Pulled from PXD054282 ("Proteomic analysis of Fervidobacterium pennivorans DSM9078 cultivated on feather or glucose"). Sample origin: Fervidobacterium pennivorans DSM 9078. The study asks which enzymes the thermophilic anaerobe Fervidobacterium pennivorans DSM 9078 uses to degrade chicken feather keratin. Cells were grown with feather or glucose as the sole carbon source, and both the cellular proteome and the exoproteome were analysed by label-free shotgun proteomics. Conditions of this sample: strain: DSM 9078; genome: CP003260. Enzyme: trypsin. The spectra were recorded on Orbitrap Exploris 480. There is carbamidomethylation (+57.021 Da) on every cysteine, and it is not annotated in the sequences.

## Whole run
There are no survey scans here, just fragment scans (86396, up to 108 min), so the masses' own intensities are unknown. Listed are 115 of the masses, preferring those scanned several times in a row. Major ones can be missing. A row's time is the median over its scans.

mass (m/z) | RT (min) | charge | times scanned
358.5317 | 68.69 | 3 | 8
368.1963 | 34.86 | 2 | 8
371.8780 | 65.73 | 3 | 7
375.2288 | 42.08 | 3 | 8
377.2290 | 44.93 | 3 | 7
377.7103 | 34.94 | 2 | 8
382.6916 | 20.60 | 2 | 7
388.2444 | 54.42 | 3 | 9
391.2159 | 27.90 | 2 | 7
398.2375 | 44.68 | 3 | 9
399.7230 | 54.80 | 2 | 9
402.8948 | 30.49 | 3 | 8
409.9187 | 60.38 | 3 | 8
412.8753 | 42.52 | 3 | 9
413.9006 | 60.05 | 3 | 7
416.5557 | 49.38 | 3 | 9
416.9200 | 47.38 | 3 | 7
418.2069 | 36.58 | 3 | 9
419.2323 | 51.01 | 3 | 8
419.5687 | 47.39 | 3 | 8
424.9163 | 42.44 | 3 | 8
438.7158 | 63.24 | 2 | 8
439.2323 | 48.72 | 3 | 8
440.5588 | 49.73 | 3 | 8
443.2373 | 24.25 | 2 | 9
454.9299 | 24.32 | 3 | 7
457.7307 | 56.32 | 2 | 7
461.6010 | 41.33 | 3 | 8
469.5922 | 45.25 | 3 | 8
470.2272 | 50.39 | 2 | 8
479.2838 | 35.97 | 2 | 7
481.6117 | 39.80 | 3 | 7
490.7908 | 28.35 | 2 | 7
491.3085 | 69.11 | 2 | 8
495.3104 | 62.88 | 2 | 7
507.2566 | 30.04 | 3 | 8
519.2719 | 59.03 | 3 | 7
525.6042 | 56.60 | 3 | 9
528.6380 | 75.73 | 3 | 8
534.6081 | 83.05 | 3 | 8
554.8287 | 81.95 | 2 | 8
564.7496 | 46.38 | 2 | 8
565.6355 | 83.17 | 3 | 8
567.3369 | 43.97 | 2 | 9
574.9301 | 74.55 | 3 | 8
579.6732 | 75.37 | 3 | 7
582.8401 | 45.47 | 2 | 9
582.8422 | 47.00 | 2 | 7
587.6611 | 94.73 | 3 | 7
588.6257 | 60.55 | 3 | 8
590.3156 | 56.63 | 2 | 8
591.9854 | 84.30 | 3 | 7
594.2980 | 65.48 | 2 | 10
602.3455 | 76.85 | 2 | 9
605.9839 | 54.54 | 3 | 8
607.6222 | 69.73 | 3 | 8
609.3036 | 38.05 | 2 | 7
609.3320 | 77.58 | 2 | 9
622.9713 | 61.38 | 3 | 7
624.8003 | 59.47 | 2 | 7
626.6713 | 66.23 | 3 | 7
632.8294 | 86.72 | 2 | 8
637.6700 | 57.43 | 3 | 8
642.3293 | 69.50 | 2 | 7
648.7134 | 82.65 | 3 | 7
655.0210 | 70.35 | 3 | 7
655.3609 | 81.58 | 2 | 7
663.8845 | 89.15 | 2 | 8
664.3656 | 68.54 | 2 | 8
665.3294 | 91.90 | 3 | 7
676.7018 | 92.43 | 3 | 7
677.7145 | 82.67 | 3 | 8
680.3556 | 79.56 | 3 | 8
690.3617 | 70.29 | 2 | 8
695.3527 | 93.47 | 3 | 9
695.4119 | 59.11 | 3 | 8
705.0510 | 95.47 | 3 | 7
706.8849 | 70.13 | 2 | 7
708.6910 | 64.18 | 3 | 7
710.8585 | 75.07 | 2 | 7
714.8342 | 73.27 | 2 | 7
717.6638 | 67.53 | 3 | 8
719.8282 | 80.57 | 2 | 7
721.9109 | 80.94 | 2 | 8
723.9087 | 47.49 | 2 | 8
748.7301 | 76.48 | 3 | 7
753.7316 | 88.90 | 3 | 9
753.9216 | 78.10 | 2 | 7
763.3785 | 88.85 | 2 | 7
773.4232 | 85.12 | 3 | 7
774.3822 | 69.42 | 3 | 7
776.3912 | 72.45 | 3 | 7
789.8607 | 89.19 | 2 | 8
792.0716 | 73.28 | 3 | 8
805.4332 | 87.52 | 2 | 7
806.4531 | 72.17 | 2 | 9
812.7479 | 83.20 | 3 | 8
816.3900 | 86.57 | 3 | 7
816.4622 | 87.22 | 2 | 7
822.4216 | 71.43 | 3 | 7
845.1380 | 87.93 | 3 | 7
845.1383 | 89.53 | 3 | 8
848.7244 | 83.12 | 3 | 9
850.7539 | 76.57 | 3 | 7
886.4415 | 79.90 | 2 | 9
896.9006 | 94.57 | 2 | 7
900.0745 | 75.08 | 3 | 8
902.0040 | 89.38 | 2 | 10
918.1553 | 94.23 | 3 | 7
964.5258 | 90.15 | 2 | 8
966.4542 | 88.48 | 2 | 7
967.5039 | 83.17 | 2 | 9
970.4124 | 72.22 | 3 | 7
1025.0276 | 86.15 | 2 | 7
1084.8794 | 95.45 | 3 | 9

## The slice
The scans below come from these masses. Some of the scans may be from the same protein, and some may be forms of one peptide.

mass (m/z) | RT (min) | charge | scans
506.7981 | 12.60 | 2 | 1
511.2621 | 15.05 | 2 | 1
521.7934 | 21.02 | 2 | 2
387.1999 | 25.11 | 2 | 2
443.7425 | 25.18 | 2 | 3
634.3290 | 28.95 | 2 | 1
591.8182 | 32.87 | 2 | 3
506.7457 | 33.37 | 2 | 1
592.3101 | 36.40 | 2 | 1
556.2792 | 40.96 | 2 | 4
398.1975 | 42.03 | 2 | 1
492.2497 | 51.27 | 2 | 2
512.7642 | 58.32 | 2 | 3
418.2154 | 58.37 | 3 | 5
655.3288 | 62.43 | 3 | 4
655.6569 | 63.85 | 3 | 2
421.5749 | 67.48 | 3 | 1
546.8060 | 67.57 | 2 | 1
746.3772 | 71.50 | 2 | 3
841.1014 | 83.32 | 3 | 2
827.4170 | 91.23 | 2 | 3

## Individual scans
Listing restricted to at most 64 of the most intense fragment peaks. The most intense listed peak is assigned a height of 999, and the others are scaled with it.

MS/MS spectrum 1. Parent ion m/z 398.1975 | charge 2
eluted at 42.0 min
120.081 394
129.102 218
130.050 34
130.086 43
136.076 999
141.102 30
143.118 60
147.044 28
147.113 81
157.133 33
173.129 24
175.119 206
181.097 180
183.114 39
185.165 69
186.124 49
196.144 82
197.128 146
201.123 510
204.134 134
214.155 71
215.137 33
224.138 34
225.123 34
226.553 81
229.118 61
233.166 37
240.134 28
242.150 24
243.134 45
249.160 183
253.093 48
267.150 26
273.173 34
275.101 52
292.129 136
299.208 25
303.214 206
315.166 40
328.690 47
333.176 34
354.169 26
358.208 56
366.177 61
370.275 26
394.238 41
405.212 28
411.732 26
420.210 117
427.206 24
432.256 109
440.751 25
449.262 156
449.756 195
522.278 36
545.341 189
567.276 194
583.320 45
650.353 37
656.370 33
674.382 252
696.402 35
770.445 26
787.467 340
Proposed sequence: DLFSEGK [high, 98%]
From: Urocanate hydratase (hutU, H9UEG2)
Fragment ions: imm F at 120.081; y1-H2O at 129.102; y1-NH3 at 130.086; y1 at 147.113; y2-H2O at 186.124; a2 at 201.123; y2 at 204.134; b2 at 229.118; y3-H2O at 315.166; y3 at 333.176; y4 at 420.210; y5 at 567.276
Probable second peptide in the scan: LYQLELEKR (3+), giving y1 at 175.119; y2 at 303.214; b3 at 405.212; y3 at 432.256; y4 at 545.341; y5 at 674.382; y6 at 787.467

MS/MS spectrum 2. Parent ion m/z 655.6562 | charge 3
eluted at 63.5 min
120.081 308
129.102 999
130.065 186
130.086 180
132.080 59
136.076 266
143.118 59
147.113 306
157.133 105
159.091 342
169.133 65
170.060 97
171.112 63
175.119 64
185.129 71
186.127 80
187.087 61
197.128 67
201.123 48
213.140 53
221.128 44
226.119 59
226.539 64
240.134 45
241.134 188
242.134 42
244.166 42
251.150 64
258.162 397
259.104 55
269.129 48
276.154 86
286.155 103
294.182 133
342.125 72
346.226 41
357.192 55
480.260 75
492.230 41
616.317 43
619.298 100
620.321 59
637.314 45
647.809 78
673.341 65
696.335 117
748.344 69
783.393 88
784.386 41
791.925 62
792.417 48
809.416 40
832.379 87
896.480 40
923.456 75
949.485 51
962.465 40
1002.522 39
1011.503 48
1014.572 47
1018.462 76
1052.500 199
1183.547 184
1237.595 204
Proposed sequence: WVALSGNPEDIYKTDQ[Deamidated]K [high, 99%]
From: Urocanate hydratase (hutU, H9UEG2)
Fragment ions: y1-H2O at 129.102; y1-NH3 at 130.086; imm Y at 136.076; y1 at 147.113; imm W at 159.091; y3-H2O^2 at 187.087; a2 at 258.162; internal SGN at 259.104; y2 at 276.154; b2 at 286.155; b3 at 357.192; y4 at 492.230; y10^2 at 619.298; y5 at 620.321; y13^2 at 748.344; y6 at 783.393; y7 at 896.480; y8 at 1011.503; y10 at 1237.595

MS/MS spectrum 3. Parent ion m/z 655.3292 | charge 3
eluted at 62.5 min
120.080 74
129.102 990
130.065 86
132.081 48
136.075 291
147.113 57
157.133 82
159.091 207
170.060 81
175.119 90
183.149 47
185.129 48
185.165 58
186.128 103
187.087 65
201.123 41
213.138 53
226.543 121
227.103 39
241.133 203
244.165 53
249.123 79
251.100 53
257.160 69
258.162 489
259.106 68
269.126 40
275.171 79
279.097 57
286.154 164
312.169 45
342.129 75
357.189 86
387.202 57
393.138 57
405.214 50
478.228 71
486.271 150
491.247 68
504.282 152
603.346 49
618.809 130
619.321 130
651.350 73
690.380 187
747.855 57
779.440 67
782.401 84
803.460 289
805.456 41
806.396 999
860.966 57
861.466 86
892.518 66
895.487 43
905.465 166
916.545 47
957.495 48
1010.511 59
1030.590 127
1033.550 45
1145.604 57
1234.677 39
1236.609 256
Compared with scan 2, the neutral mass is about 0.98 Da lighter. The peaks in common include that scan's b2, b3 and y1. Moved by the same mass: that scan's y2 to 275.171, y4 to 491.247, y6 to 782.401, y7 to 895.487, y8 to 1010.511.
Proposed sequence: WVALSGNPEDIYKTDQK [high, 99%]
From: Urocanate hydratase (hutU, H9UEG2)
Fragment ions: y1-H2O at 129.102; imm Y at 136.075; y1 at 147.113; imm W at 159.091; y3-NH3^2 at 187.087; y2-H2O at 257.160; a2 at 258.162; internal GNP at 269.126; y2 at 275.171; b2 at 286.154; internal PED at 342.129; b3 at 357.189; y4 at 491.247; y10^2 at 618.809; y13^2 at 747.855; y6 at 782.401; y7 at 895.487; y8 at 1010.511; y10 at 1236.609
Probable second peptide in the scan: YDGGIISSEIVR (2+), giving y1 at 175.119; b2 at 279.097; b4 at 393.138; y5 at 603.346; y6 at 690.380; y7 at 803.460; y8 at 916.545; y10 at 1030.590

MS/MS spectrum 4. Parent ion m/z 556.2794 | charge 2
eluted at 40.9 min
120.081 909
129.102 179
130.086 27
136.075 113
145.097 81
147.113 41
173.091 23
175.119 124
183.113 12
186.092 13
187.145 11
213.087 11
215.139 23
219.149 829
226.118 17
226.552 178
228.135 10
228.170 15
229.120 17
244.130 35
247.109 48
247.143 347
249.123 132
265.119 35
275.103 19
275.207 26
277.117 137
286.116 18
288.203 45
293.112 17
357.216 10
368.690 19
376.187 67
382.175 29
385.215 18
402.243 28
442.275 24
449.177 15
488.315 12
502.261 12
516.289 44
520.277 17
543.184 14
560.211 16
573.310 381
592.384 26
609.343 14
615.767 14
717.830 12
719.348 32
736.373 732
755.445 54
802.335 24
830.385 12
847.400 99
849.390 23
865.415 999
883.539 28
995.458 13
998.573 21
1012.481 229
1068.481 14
Proposed sequence: VFEYGNNIR [high, 99%]
From: Urocanate hydratase (hutU, H9UEG2)
Fragment ions: imm F at 120.081; imm Y at 136.075; y1 at 175.119; a2 at 219.149; internal NI at 228.135; b2 at 247.143; internal FE-CO at 249.123; internal EY-CO at 265.119; internal EY-H2O at 275.103; internal FE at 277.117; internal GNN at 286.116; y2 at 288.203; internal EY at 293.112; y6^2 at 368.690; b3 at 376.187; y3-NH3 at 385.215; y3 at 402.243; internal YGNN at 449.177; y4 at 516.289; y5 at 573.310; y6-NH3 at 719.348; y6 at 736.373; y7-H2O at 847.400; y7 at 865.415; y8-NH3 at 995.458; y8 at 1012.481

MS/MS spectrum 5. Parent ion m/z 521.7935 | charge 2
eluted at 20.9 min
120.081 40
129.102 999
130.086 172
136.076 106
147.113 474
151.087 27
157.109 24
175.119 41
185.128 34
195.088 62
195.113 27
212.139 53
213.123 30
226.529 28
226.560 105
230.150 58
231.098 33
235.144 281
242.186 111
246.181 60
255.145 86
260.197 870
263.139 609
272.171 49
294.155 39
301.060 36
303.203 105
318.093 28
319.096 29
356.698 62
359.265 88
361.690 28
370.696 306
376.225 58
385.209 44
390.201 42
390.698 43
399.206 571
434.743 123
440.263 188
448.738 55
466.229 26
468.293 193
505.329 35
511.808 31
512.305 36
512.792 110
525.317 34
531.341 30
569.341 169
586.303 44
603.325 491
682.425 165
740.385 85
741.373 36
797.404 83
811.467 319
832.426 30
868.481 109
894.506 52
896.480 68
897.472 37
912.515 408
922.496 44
Proposed sequence: RLAFDHGVK [high, 99%]
From: Urocanate hydratase (hutU, H9UEG2)
Fragment ions: imm F at 120.081; y1-H2O at 129.102; y1-NH3 at 130.086; y1 at 147.113; y2 at 246.181; internal HGV at 294.155; y3 at 303.203; b6-H2O^2 at 361.690; b6^2 at 370.696; b7-H2O^2 at 390.201; b7^2 at 399.206; y4 at 440.263; b8^2 at 448.738; parent-H2O^2 at 512.792; b5-NH3 at 586.303; b5 at 603.325; b6 at 740.385; b7 at 797.404; a8 at 868.481; b8 at 896.480

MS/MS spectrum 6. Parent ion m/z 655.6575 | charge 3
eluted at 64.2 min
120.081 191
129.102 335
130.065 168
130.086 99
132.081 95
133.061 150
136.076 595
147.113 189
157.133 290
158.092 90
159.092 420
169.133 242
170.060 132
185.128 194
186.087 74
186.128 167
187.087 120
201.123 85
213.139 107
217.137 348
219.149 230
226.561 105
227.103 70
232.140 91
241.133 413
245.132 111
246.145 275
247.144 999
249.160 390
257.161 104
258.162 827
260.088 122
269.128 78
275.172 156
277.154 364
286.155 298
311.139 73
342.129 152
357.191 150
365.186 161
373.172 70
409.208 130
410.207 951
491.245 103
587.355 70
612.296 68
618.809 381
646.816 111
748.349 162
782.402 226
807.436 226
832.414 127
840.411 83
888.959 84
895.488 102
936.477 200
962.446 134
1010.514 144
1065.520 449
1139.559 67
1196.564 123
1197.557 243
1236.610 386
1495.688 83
Same precursor as scan 2. A modification may sit on another residue here, which would move the fragments between the two sites. The peaks in common include that scan's b2, b3, y1 and y13^2.
Proposed sequence: WVALSGN[Deamidated]PEDIYKTDQK [fairly high, 95%]
From: Urocanate hydratase (hutU, H9UEG2)
Fragment ions: y1-H2O at 129.102; y1-NH3 at 130.086; imm Y at 136.076; y1 at 147.113; imm W at 159.092; y3-NH3^2 at 187.087; y2-H2O at 257.161; a2 at 258.162; internal SGN[Deamidated] at 260.088; y2 at 275.172; b2 at 286.155; internal N[Deamidated]PE at 342.129; b3 at 357.191; y3-NH3 at 373.172; y4 at 491.245; y10^2 at 618.809; y13^2 at 748.349; y6 at 782.402; y15^2 at 840.411; y7 at 895.488; y8 at 1010.514; y9 at 1139.559; y10 at 1236.610; y13 at 1495.688

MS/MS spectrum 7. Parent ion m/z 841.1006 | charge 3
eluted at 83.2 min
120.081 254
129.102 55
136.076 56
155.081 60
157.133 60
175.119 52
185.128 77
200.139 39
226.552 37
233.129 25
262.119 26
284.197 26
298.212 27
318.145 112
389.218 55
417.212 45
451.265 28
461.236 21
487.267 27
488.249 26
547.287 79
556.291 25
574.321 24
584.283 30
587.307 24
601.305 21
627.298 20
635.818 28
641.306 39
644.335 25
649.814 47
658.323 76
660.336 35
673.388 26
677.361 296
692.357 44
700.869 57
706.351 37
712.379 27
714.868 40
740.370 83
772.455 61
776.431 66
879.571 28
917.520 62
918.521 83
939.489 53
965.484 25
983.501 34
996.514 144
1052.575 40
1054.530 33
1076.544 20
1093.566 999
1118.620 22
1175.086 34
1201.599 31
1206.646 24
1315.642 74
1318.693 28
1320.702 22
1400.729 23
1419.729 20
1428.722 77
Proposed sequence: LAFDHGVKDAFNIPGYVPEYIR [high, 99%]
From: Urocanate hydratase (hutU, H9UEG2)
Fragment ions: imm F at 120.081; imm Y at 136.076; internal PG at 155.081; a2 at 157.133; y1 at 175.119; b2 at 185.128; internal FN at 262.119; internal PGY at 318.145; internal PGYV at 417.212; y3 at 451.265; y9^2 at 547.287; a5 at 556.291; b5 at 584.283; b11^2 at 601.305; b6 at 641.306; b12-NH3^2 at 649.814; b12^2 at 658.323; y5-NH3 at 660.336; y5 at 677.361; b13-NH3^2 at 706.351; a7 at 712.379; b13^2 at 714.868; b7 at 740.370; y6 at 776.431; y7 at 939.489; b9-H2O at 965.484; b9 at 983.501; y8 at 996.514; b10 at 1054.530; y9-NH3 at 1076.544; y9 at 1093.566; b11 at 1201.599; y10 at 1206.646; b12 at 1315.642; y11 at 1320.702; a13 at 1400.729; b13 at 1428.722

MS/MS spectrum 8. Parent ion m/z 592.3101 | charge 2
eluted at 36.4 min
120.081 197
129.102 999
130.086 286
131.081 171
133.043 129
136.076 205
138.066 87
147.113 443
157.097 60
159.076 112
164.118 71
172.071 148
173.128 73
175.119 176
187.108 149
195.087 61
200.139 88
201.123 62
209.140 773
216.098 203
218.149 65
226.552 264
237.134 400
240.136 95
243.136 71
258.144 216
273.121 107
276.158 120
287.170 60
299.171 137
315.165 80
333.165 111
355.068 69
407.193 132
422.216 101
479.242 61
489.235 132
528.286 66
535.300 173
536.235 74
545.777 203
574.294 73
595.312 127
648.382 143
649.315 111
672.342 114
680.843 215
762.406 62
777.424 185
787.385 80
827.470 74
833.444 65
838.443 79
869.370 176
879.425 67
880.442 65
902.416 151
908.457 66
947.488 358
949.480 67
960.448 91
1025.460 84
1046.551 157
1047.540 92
Proposed sequence: HVNAILEMQ[Deamidated]K [high, 99%]
From: Urocanate hydratase (hutU, H9UEG2)
Fragment ions: y1-H2O at 129.102; y1-NH3 at 130.086; y1 at 147.113; a2 at 209.140; b2 at 237.134; y2-H2O at 258.144; y2 at 276.158; internal NAI at 299.171; b3-H2O at 333.165; y3 at 407.193; b4 at 422.216; b5 at 535.300; y4 at 536.235; b6 at 648.382; y5 at 649.315; y6 at 762.406; b7 at 777.424; y7 at 833.444; b8 at 908.457; y8 at 947.488; y9 at 1046.551

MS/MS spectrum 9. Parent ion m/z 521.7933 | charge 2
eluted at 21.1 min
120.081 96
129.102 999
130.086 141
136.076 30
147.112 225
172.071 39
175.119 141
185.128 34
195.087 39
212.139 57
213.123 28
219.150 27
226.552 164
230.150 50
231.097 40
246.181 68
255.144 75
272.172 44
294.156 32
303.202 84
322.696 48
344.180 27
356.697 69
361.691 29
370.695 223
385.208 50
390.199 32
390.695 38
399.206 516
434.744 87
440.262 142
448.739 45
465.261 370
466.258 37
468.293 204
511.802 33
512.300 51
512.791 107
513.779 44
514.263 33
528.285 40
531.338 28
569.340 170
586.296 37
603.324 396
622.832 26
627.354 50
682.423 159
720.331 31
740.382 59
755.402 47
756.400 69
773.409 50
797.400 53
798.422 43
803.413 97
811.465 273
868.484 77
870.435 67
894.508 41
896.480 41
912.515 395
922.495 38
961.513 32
Same precursor as scan 5 and at about the same time. The peaks in common include that scan's b7, b7^2, b8, b8^2, y1, y2, y3 and y4.
Proposed sequence: RLAFDHGVK [high, 99%]
From: Urocanate hydratase (hutU, H9UEG2)
Fragment ions: imm F at 120.081; y1-H2O at 129.102; y1-NH3 at 130.086; y1 at 147.112; y2 at 246.181; internal HGV at 294.156; y3 at 303.202; b6-H2O^2 at 361.691; b6^2 at 370.695; b7-H2O^2 at 390.199; b7-NH3^2 at 390.695; b7^2 at 399.206; y4 at 440.262; b8^2 at 448.739; parent-H2O^2 at 512.791; b5-NH3 at 586.296; b5 at 603.324; b6 at 740.382; b7 at 797.400; a8 at 868.484; b8 at 896.480

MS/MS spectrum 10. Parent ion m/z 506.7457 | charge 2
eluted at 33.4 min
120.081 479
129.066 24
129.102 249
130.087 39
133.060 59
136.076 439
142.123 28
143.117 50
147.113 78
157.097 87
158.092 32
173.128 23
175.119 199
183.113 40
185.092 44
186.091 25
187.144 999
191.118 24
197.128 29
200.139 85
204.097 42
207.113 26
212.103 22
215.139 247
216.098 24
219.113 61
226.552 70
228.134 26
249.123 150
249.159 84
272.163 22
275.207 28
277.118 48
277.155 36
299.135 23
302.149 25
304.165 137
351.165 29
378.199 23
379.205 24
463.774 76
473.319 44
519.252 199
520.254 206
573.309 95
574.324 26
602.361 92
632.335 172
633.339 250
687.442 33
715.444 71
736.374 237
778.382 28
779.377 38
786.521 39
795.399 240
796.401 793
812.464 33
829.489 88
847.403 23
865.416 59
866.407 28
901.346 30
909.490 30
Relative to scan 4, this peptide measures about 99.07 Da lighter. Shared peaks include scan 4's y1, y5, y6 and y7. Shifted by that mass: that scan's b3 to 277.118 (b2 here).
Proposed sequence: FEYGNNIR [medium, 65%]
From: Urocanate hydratase (hutU, H9UEG2), if the peptide is right
Fragment ions: imm F at 120.081; imm Y at 136.076; y1-NH3 at 158.092; y1 at 175.119; a2 at 249.123; b2 at 277.118; y5 at 573.309; y6 at 736.374; y7-H2O at 847.403; y7 at 865.416

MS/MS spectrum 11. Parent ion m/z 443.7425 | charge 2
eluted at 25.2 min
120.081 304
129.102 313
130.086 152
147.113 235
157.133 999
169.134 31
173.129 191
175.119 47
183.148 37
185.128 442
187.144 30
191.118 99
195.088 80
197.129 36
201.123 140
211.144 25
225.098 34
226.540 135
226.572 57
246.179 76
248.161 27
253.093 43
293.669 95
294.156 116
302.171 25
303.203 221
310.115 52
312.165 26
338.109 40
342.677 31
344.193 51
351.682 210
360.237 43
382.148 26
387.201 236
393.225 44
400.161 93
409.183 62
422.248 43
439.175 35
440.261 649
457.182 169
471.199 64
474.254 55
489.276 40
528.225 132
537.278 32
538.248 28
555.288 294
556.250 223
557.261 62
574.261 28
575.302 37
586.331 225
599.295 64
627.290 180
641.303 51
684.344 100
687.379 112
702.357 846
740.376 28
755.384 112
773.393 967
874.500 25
Relative to scan 9, this peptide measures about 156.10 Da lighter. Shared peaks include that scan's y1, y2, y3 and y4. Shifted by that mass: scan 9's b7 to 641.303 (b6 here), b8 to 740.376 (b7 here).
Proposed sequence: LAFDHGVK [high, 99%]
From: Urocanate hydratase (hutU, H9UEG2)
Fragment ions: imm F at 120.081; y1-H2O at 129.102; y1-NH3 at 130.086; y1 at 147.113; a2 at 157.133; b2 at 185.128; internal HG at 195.088; internal DH-CO at 225.098; y2 at 246.179; internal DH at 253.093; internal HGV at 294.156; y3 at 303.203; internal DHG at 310.115; y6-H2O^2 at 342.677; y6^2 at 351.682; y7^2 at 387.201; internal FDH at 400.161; internal DHGV at 409.183; y4-H2O at 422.248; y4 at 440.261; internal FDHG at 457.182; internal AFDH at 471.199; y5-H2O at 537.278; y5 at 555.288; b6 at 641.303; y6-H2O at 684.344; y6 at 702.357; b7 at 740.376; y7-H2O at 755.384; y7 at 773.393

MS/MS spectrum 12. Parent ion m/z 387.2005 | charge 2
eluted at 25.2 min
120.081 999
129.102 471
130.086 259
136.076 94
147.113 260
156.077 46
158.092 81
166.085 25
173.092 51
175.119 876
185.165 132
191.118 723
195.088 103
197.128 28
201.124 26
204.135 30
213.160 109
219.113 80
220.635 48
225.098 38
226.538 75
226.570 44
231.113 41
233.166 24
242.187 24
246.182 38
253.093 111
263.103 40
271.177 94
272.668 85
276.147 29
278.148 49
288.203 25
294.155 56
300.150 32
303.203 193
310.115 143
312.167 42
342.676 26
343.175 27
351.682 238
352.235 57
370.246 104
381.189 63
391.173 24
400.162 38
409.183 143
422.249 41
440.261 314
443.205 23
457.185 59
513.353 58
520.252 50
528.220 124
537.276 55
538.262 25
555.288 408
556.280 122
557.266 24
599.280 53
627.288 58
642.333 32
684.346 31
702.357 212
Compared with scan 11, this peptide measures about 113.08 Da lighter. The peaks in common include that scan's y1, y2, y3, y4, y5, y6 and y6^2. Moved by the same mass: scan 11's b6 to 528.220 (b5 here), b7 to 627.288 (b6 here).
Proposed sequence: AFDHGVK [high, 99%]
From: Urocanate hydratase (hutU, H9UEG2)
Fragment ions: imm F at 120.081; y1-H2O at 129.102; y1-NH3 at 130.086; y1 at 147.113; a2 at 191.118; internal HG at 195.088; b2 at 219.113; y4^2 at 220.635; internal DH-CO at 225.098; y2 at 246.182; internal DH at 253.093; internal FD at 263.103; y5^2 at 278.148; internal HGV at 294.155; y3 at 303.203; internal DHG at 310.115; y6-H2O^2 at 342.676; y6^2 at 351.682; internal FDH at 400.162; internal DHGV at 409.183; y4-H2O at 422.249; y4 at 440.261; internal FDHG at 457.185; b5 at 528.220; y5-H2O at 537.276; y5-NH3 at 538.262; y5 at 555.288; b6 at 627.288; y6-H2O at 684.346; y6 at 702.357

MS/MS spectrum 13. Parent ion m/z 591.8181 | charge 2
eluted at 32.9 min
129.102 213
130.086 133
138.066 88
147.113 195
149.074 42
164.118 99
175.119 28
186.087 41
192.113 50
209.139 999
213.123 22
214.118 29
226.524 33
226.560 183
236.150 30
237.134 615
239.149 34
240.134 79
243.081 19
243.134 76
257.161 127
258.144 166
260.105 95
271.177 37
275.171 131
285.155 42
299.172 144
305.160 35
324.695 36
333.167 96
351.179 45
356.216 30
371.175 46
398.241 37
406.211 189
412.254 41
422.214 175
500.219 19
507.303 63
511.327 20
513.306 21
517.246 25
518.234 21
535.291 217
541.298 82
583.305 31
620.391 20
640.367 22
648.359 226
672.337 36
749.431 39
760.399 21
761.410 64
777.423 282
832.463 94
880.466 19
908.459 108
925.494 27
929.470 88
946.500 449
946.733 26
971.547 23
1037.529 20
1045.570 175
Relative to scan 8, the neutral mass is about 0.98 Da lighter. The peaks in common include scan 8's b2, b4, b7, b8 and y1. Shifted by that mass: that scan's y2 to 275.171, y3 to 406.211, y7 to 832.463, y8 to 946.500, y9 to 1045.570.
Proposed sequence: HVNAILEMQK [high, 99%]
From: Urocanate hydratase (hutU, H9UEG2)
Fragment ions: y1-H2O at 129.102; y1-NH3 at 130.086; y1 at 147.113; internal NA at 186.087; a2 at 209.139; internal VN at 214.118; b2 at 237.134; internal LE at 243.134; y2-H2O at 257.161; y2-NH3 at 258.144; internal MQ at 260.105; y2 at 275.171; internal VNA at 285.155; internal NAI at 299.172; b6^2 at 324.695; b3-H2O at 333.167; b3 at 351.179; internal ILE at 356.216; internal VNAI at 398.241; y3 at 406.211; internal NAIL at 412.254; b4 at 422.214; y4-H2O at 517.246; parent-NH3^2 at 583.305; a7 at 749.431; b7-NH3 at 760.399; b7 at 777.423; y7 at 832.463; a8 at 880.466; b8 at 908.459; y8-NH3 at 929.470; y8 at 946.500; y9 at 1045.570

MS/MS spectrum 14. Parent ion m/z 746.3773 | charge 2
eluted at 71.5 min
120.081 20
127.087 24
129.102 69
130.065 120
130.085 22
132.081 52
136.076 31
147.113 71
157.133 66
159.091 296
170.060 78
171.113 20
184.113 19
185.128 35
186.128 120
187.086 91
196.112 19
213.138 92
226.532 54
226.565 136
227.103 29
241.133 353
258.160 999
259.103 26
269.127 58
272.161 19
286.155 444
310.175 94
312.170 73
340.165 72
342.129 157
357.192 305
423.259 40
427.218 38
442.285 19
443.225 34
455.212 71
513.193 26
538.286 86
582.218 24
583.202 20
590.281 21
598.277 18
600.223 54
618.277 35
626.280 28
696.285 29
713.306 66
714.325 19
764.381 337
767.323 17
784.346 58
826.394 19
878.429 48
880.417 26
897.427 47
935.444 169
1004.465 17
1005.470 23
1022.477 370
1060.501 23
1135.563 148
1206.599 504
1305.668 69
Compared with scan 3, the neutral mass is about 472.23 Da lighter. The peaks in common include scan 3's b2, b3 and y1. Shifted by that mass: scan 3's y6 to 310.175 (y2 here), y7 to 423.259 (y3 here), y8 to 538.286 (y4 here), y10 to 764.381 (y6 here).
Proposed sequence: WVALSGNPEDIYK [high, 99%]
From: Urocanate hydratase (hutU, H9UEG2)
Fragment ions: y1-H2O at 129.102; y1-NH3 at 130.085; imm Y at 136.076; y1 at 147.113; internal AL-CO at 157.133; imm W at 159.091; internal VA at 171.113; internal AL at 185.128; internal PE at 227.103; a2 at 258.160; internal SGN at 259.103; internal ALS at 272.161; b2 at 286.155; y2 at 310.175; internal PED at 342.129; b3 at 357.192; y3 at 423.259; internal PEDI at 455.212; y4 at 538.286; internal PEDIY at 618.277; y6 at 764.381; y7 at 878.429; y8 at 935.444; y9-H2O at 1004.465; y9 at 1022.477; y10 at 1135.563; y11 at 1206.599; y12 at 1305.668

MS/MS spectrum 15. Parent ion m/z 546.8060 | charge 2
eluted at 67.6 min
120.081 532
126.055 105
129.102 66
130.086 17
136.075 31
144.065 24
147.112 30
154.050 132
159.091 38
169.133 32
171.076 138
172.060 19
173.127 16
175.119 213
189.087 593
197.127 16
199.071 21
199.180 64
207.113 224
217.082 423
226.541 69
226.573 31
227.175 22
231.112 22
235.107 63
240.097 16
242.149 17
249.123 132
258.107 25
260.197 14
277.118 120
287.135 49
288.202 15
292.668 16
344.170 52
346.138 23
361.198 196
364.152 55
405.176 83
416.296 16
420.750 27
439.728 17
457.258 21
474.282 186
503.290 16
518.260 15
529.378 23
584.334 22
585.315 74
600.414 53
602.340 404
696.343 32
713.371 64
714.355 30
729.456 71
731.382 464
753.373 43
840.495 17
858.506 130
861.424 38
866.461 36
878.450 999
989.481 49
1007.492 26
Proposed sequence: SFEEALKLR [high, 98%]
From: Urocanate hydratase (hutU, H9UEG2)
Fragment ions: imm F at 120.081; y1 at 175.119; a2 at 207.113; b2 at 235.107; y2 at 288.202; b3-H2O at 346.138; b3 at 364.152; y3 at 416.296; y7-H2O^2 at 420.750; y8^2 at 503.290; y4 at 529.378; y5 at 600.414; y6 at 729.456; y7-H2O at 840.495; y7 at 858.506

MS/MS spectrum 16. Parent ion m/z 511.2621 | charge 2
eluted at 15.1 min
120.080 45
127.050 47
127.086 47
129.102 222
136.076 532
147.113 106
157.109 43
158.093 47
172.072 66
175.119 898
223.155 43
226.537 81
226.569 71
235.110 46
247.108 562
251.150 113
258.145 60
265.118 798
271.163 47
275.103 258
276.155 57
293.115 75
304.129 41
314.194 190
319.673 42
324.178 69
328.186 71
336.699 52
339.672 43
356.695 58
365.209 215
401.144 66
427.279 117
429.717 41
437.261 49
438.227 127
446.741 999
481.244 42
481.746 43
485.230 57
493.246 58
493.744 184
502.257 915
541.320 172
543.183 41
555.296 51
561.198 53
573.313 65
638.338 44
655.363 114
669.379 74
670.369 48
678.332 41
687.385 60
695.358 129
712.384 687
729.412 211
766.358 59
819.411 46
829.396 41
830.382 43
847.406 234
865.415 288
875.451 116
Proposed sequence: EYGNNIRR [high, 98%]
From: Urocanate hydratase (hutU, H9UEG2)
Fragment ions: imm Y at 136.076; y1-H2O at 157.109; y1-NH3 at 158.093; internal GN at 172.072; y1 at 175.119; a2 at 265.118; y4-NH3^2 at 271.163; b2-H2O at 275.103; b2 at 293.115; y2-NH3 at 314.194; y5-NH3^2 at 328.186; y5^2 at 336.699; y6-NH3^2 at 356.695; y6^2 at 365.209; y3-NH3 at 427.279; y7-NH3^2 at 438.227; y7^2 at 446.741; parent-H2O^2 at 502.257; y4-NH3 at 541.320; b5-NH3 at 561.198; y5-NH3 at 655.363; y6-NH3 at 712.384; y6 at 729.412; a7 at 819.411; b7-H2O at 829.396; b7-NH3 at 830.382; b7 at 847.406; y7-NH3 at 875.451

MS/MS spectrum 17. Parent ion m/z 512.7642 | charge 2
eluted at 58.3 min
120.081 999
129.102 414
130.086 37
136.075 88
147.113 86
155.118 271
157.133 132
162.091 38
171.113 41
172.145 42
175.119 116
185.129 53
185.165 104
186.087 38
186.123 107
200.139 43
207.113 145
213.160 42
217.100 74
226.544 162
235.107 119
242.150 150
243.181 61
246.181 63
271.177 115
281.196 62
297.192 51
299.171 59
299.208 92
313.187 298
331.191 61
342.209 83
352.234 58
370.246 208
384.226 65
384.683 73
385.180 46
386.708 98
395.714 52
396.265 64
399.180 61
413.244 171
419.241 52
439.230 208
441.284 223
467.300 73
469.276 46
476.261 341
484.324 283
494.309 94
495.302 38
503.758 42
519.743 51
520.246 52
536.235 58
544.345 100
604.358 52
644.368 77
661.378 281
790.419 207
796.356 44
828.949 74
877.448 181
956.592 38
Proposed sequence: FSEGKGPFR [high, 99%]
From: Urocanate hydratase (hutU, H9UEG2)
Fragment ions: imm F at 120.081; y1 at 175.119; a2 at 207.113; b2-H2O at 217.100; b2 at 235.107; y6^2 at 331.191; y7-H2O^2 at 386.708; y7^2 at 395.714; y3 at 419.241; y8^2 at 439.230; y4 at 476.261; parent-H2O^2 at 503.758; y5 at 604.358; y6 at 661.378; y7 at 790.419; y8 at 877.448

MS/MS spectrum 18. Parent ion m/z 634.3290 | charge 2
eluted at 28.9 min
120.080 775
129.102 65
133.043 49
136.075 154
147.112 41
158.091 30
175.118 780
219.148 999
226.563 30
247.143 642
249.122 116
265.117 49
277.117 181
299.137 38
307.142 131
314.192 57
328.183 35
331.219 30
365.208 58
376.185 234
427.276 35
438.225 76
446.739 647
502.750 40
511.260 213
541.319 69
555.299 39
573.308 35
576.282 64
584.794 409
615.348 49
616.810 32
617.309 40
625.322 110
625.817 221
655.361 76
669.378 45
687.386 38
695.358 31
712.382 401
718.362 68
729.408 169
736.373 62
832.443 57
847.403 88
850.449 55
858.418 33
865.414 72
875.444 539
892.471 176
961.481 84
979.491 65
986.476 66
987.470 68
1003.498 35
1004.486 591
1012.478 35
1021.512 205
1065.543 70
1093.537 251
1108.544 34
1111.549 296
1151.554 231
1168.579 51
Against scan 4, the neutral mass is about 156.10 Da heavier. The peaks in common include scan 4's b2, b3 and y1. Moved by the same mass, divided by the ion's charge: scan 4's y5 to 729.408 (y6 here), y6 to 892.471 (y7 here), y6^2 to 446.739 (y7^2 here), y7 to 1021.512 (y8 here), y8 to 1168.579 (y9 here).
Proposed sequence: VFEYGNNIRR [high, 99%]
From: Urocanate hydratase (hutU, H9UEG2)
Fragment ions: imm F at 120.080; imm Y at 136.075; y1-NH3 at 158.091; y1 at 175.118; a2 at 219.148; b2 at 247.143; internal FE-CO at 249.122; internal FE at 277.117; y2-NH3 at 314.192; y5-NH3^2 at 328.183; y2 at 331.219; y6^2 at 365.208; b3 at 376.185; y3-NH3 at 427.276; y7-NH3^2 at 438.225; y7^2 at 446.739; y8-NH3^2 at 502.750; y8^2 at 511.260; y4-NH3 at 541.319; y9-NH3^2 at 576.282; y9^2 at 584.794; parent-H2O^2 at 625.322; parent-NH3^2 at 625.817; y5-NH3 at 655.361; y6-NH3 at 712.382; y6 at 729.408; y7-NH3 at 875.444; y7 at 892.471; y8-H2O at 1003.498; y8-NH3 at 1004.486; y8 at 1021.512; a9 at 1065.543; b9 at 1093.537; y9-NH3 at 1151.554; y9 at 1168.579

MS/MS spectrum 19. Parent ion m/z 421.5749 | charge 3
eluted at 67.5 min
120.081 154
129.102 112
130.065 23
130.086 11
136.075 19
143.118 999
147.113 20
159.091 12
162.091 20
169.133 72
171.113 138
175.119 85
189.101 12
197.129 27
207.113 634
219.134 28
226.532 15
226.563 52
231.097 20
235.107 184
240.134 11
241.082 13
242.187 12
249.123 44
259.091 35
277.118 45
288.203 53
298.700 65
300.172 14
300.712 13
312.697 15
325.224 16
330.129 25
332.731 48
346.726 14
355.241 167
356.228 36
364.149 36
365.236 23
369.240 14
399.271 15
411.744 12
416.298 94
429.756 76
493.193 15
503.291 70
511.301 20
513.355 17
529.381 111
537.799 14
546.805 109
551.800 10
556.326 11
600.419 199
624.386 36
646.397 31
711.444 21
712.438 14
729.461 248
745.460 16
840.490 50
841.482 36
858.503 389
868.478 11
Against scan 15, this peptide measures about 170.11 Da heavier. The peaks in common include scan 15's y1, y2, y3, y4, y5, y6, y7 and y8^2.
Proposed sequence: GISFEEALKLR [high, 99%]
From: Urocanate hydratase (hutU, H9UEG2)
Fragment ions: imm F at 120.081; a2 at 143.118; b2 at 171.113; y1 at 175.119; internal SF-CO at 207.113; internal EE-CO at 231.097; internal SF at 235.107; b3-H2O at 240.134; internal EE-H2O at 241.082; internal LK at 242.187; internal FE-CO at 249.123; internal EE at 259.091; internal FE at 277.118; y2 at 288.203; y5^2 at 300.712; internal EEA at 330.129; y6-H2O^2 at 356.228; internal SFE at 364.149; y6^2 at 365.236; y3-NH3 at 399.271; y3 at 416.298; y7^2 at 429.756; internal SFEE at 493.193; y8^2 at 503.291; y4 at 529.381; y9-H2O^2 at 537.799; y9^2 at 546.805; y5 at 600.419; y6-H2O at 711.444; y6-NH3 at 712.438; y6 at 729.461; y7-H2O at 840.490; y7-NH3 at 841.482; y7 at 858.503

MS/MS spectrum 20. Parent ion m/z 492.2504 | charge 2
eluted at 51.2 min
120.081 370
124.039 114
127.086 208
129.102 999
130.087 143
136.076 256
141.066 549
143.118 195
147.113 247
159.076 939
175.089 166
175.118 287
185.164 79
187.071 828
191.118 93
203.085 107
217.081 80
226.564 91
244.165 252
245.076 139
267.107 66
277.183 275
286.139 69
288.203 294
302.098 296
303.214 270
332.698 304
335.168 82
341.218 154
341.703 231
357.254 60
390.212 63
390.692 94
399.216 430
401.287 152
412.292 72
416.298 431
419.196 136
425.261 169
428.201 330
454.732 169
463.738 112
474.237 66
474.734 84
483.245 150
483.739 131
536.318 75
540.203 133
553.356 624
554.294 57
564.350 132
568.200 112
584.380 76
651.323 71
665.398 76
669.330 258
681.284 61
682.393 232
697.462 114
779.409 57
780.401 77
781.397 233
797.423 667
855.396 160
Proposed sequence: GEDEHLRK [high, 99%]
From: Urocanate hydratase (hutU, H9UEG2)
Fragment ions: y1-H2O at 129.102; y1-NH3 at 130.087; y1 at 147.113; a2 at 159.076; b2 at 187.071; internal ED-CO at 217.081; internal ED at 245.076; internal EH at 267.107; y4^2 at 277.183; b3 at 302.098; y2 at 303.214; y5-H2O^2 at 332.698; y5^2 at 341.703; y6-H2O^2 at 390.212; y6^2 at 399.216; y3 at 416.298; b7^2 at 419.196; y7-H2O^2 at 454.732; y7^2 at 463.738; parent-H2O^2 at 483.245; parent-NH3^2 at 483.739; a5 at 540.203; y4 at 553.356; b5 at 568.200; b6 at 681.284; y5 at 682.393; y6-H2O at 779.409; y6-NH3 at 780.401; y6 at 797.423

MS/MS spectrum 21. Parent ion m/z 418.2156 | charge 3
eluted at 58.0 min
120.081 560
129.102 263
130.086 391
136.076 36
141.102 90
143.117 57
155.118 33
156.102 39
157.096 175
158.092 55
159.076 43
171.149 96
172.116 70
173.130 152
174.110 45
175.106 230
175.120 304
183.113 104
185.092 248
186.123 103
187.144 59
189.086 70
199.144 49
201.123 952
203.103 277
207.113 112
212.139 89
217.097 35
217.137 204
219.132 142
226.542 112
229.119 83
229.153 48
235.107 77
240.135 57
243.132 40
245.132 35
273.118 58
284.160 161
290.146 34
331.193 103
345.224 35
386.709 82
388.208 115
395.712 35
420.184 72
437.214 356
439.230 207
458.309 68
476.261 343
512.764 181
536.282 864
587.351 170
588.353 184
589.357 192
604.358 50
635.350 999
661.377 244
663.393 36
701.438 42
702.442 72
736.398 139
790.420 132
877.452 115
Relative to scan 17, the neutral mass is about 228.11 Da heavier. Shared peaks include that scan's y4, y5, y6, y6^2, y7, y7^2, y8 and y8^2.
Proposed sequence: DLFSEGKGPFR [high, 99%]
From: Urocanate hydratase (hutU, H9UEG2)
Fragment ions: imm F at 120.081; y1-NH3 at 158.092; y1 at 175.120; a2 at 201.123; b2 at 229.119; y6^2 at 331.193; y7-H2O^2 at 386.709; y7^2 at 395.712; y8^2 at 439.230; y4 at 476.261; y9^2 at 512.764; y5 at 604.358; y6 at 661.377; y7 at 790.420; y8 at 877.452

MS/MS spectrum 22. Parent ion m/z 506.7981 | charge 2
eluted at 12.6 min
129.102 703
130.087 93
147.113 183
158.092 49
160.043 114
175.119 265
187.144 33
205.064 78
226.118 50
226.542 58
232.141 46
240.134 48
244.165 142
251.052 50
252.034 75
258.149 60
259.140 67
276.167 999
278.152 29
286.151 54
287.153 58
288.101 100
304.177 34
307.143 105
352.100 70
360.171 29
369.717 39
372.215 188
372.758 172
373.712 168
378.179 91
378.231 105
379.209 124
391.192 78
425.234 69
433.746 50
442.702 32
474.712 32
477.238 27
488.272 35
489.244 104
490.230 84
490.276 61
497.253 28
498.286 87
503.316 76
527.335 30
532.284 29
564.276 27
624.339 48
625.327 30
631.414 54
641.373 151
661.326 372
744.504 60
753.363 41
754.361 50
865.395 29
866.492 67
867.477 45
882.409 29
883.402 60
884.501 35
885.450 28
Proposed sequence: LRKENPQK [fairly high, 90%]
From: Urocanate hydratase (hutU, H9UEG2)
Fragment ions: y1-H2O at 129.102; y1-NH3 at 130.087; y1 at 147.113; b6^2 at 369.717; b7-NH3^2 at 425.234; b7^2 at 433.746; parent-NH3^2 at 498.286; b4 at 527.335; b5 at 641.373; b7 at 866.492

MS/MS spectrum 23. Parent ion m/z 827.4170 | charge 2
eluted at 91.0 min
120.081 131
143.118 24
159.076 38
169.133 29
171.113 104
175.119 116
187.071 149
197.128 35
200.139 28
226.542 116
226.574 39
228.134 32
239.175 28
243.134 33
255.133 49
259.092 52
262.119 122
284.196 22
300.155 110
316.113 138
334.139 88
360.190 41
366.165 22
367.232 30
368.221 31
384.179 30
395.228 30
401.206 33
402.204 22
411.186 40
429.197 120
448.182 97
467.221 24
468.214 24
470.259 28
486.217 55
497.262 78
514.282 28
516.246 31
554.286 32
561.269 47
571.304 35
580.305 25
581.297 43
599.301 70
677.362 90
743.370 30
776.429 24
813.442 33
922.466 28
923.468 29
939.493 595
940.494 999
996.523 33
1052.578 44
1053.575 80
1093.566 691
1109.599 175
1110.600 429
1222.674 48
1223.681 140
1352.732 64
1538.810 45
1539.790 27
Relative to scan 7, this peptide measures about 867.46 Da lighter. The peaks in common include scan 7's y1, y5, y6, y7, y8 and y9. Moved by the same mass: scan 7's b10 to 187.071 (b2 here), b11 to 334.139 (b3 here), b12 to 448.182 (b4 here), b13 to 561.269 (b5 here).
Proposed sequence: DAFNIPGYVPEYIR [high, 99%]
From: Urocanate hydratase (hutU, H9UEG2)
Fragment ions: imm F at 120.081; a2 at 159.076; y1 at 175.119; b2 at 187.071; b3 at 334.139; internal YVP at 360.190; b4 at 448.182; b5 at 561.269; y4 at 580.305; y5 at 677.362; y6 at 776.429; y7-NH3 at 922.466; y7-NH3+i at 923.468; y7 at 939.493; y8 at 996.523; y9 at 1093.566; y13 at 1538.810
Probable second peptide in the scan: IGEELGIPVYLYER (2+), giving b2 at 171.113; b3 at 300.155; b4 at 429.197; y3 at 467.221; b6 at 599.301; y5 at 743.370; y8 at 1052.578; y9 at 1109.599; y10 at 1222.674

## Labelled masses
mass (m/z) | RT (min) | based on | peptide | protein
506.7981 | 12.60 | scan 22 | LRKENPQK | hutU
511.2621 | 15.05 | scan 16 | EYGNNIRR | hutU
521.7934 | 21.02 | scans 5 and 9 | RLAFDHGVK | hutU
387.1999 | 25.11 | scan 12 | AFDHGVK | hutU
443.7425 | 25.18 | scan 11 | LAFDHGVK | hutU
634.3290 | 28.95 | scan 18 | VFEYGNNIRR | hutU
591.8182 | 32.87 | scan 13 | HVNAILEMQK | hutU
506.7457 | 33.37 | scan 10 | FEYGNNIR (uncertain) | hutU, if the peptide is right
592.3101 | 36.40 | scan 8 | HVNAILEMQ[Deamidated]K | hutU
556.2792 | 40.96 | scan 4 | VFEYGNNIR | hutU
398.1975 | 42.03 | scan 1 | DLFSEGK | hutU
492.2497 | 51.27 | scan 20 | GEDEHLRK | hutU
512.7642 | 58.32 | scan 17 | FSEGKGPFR | hutU
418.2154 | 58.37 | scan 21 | DLFSEGKGPFR | hutU
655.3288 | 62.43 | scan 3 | WVALSGNPEDIYKTDQK | hutU
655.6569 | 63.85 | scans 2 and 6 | WVALSGNPEDIYKTDQ[Deamidated]K | hutU
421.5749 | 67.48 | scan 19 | GISFEEALKLR | hutU
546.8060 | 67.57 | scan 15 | SFEEALKLR | hutU
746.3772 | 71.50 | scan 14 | WVALSGNPEDIYK | hutU
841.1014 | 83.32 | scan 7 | LAFDHGVKDAFNIPGYVPEYIR | hutU
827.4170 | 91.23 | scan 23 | DAFNIPGYVPEYIR | hutU

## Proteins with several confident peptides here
- Scans 1, 2, 3, 4, 5, 6, 7, 8, 9, 11, 12, 13, 14, 15, 16, 17, 18, 19, 20, 21, 22 and 23: 18 peptides of Urocanate hydratase (hutU, H9UEG2). These scans cover residues 271-287, 299-308, 313-372 and 378-385 of its 551 residues. Scan 10 may belong here too.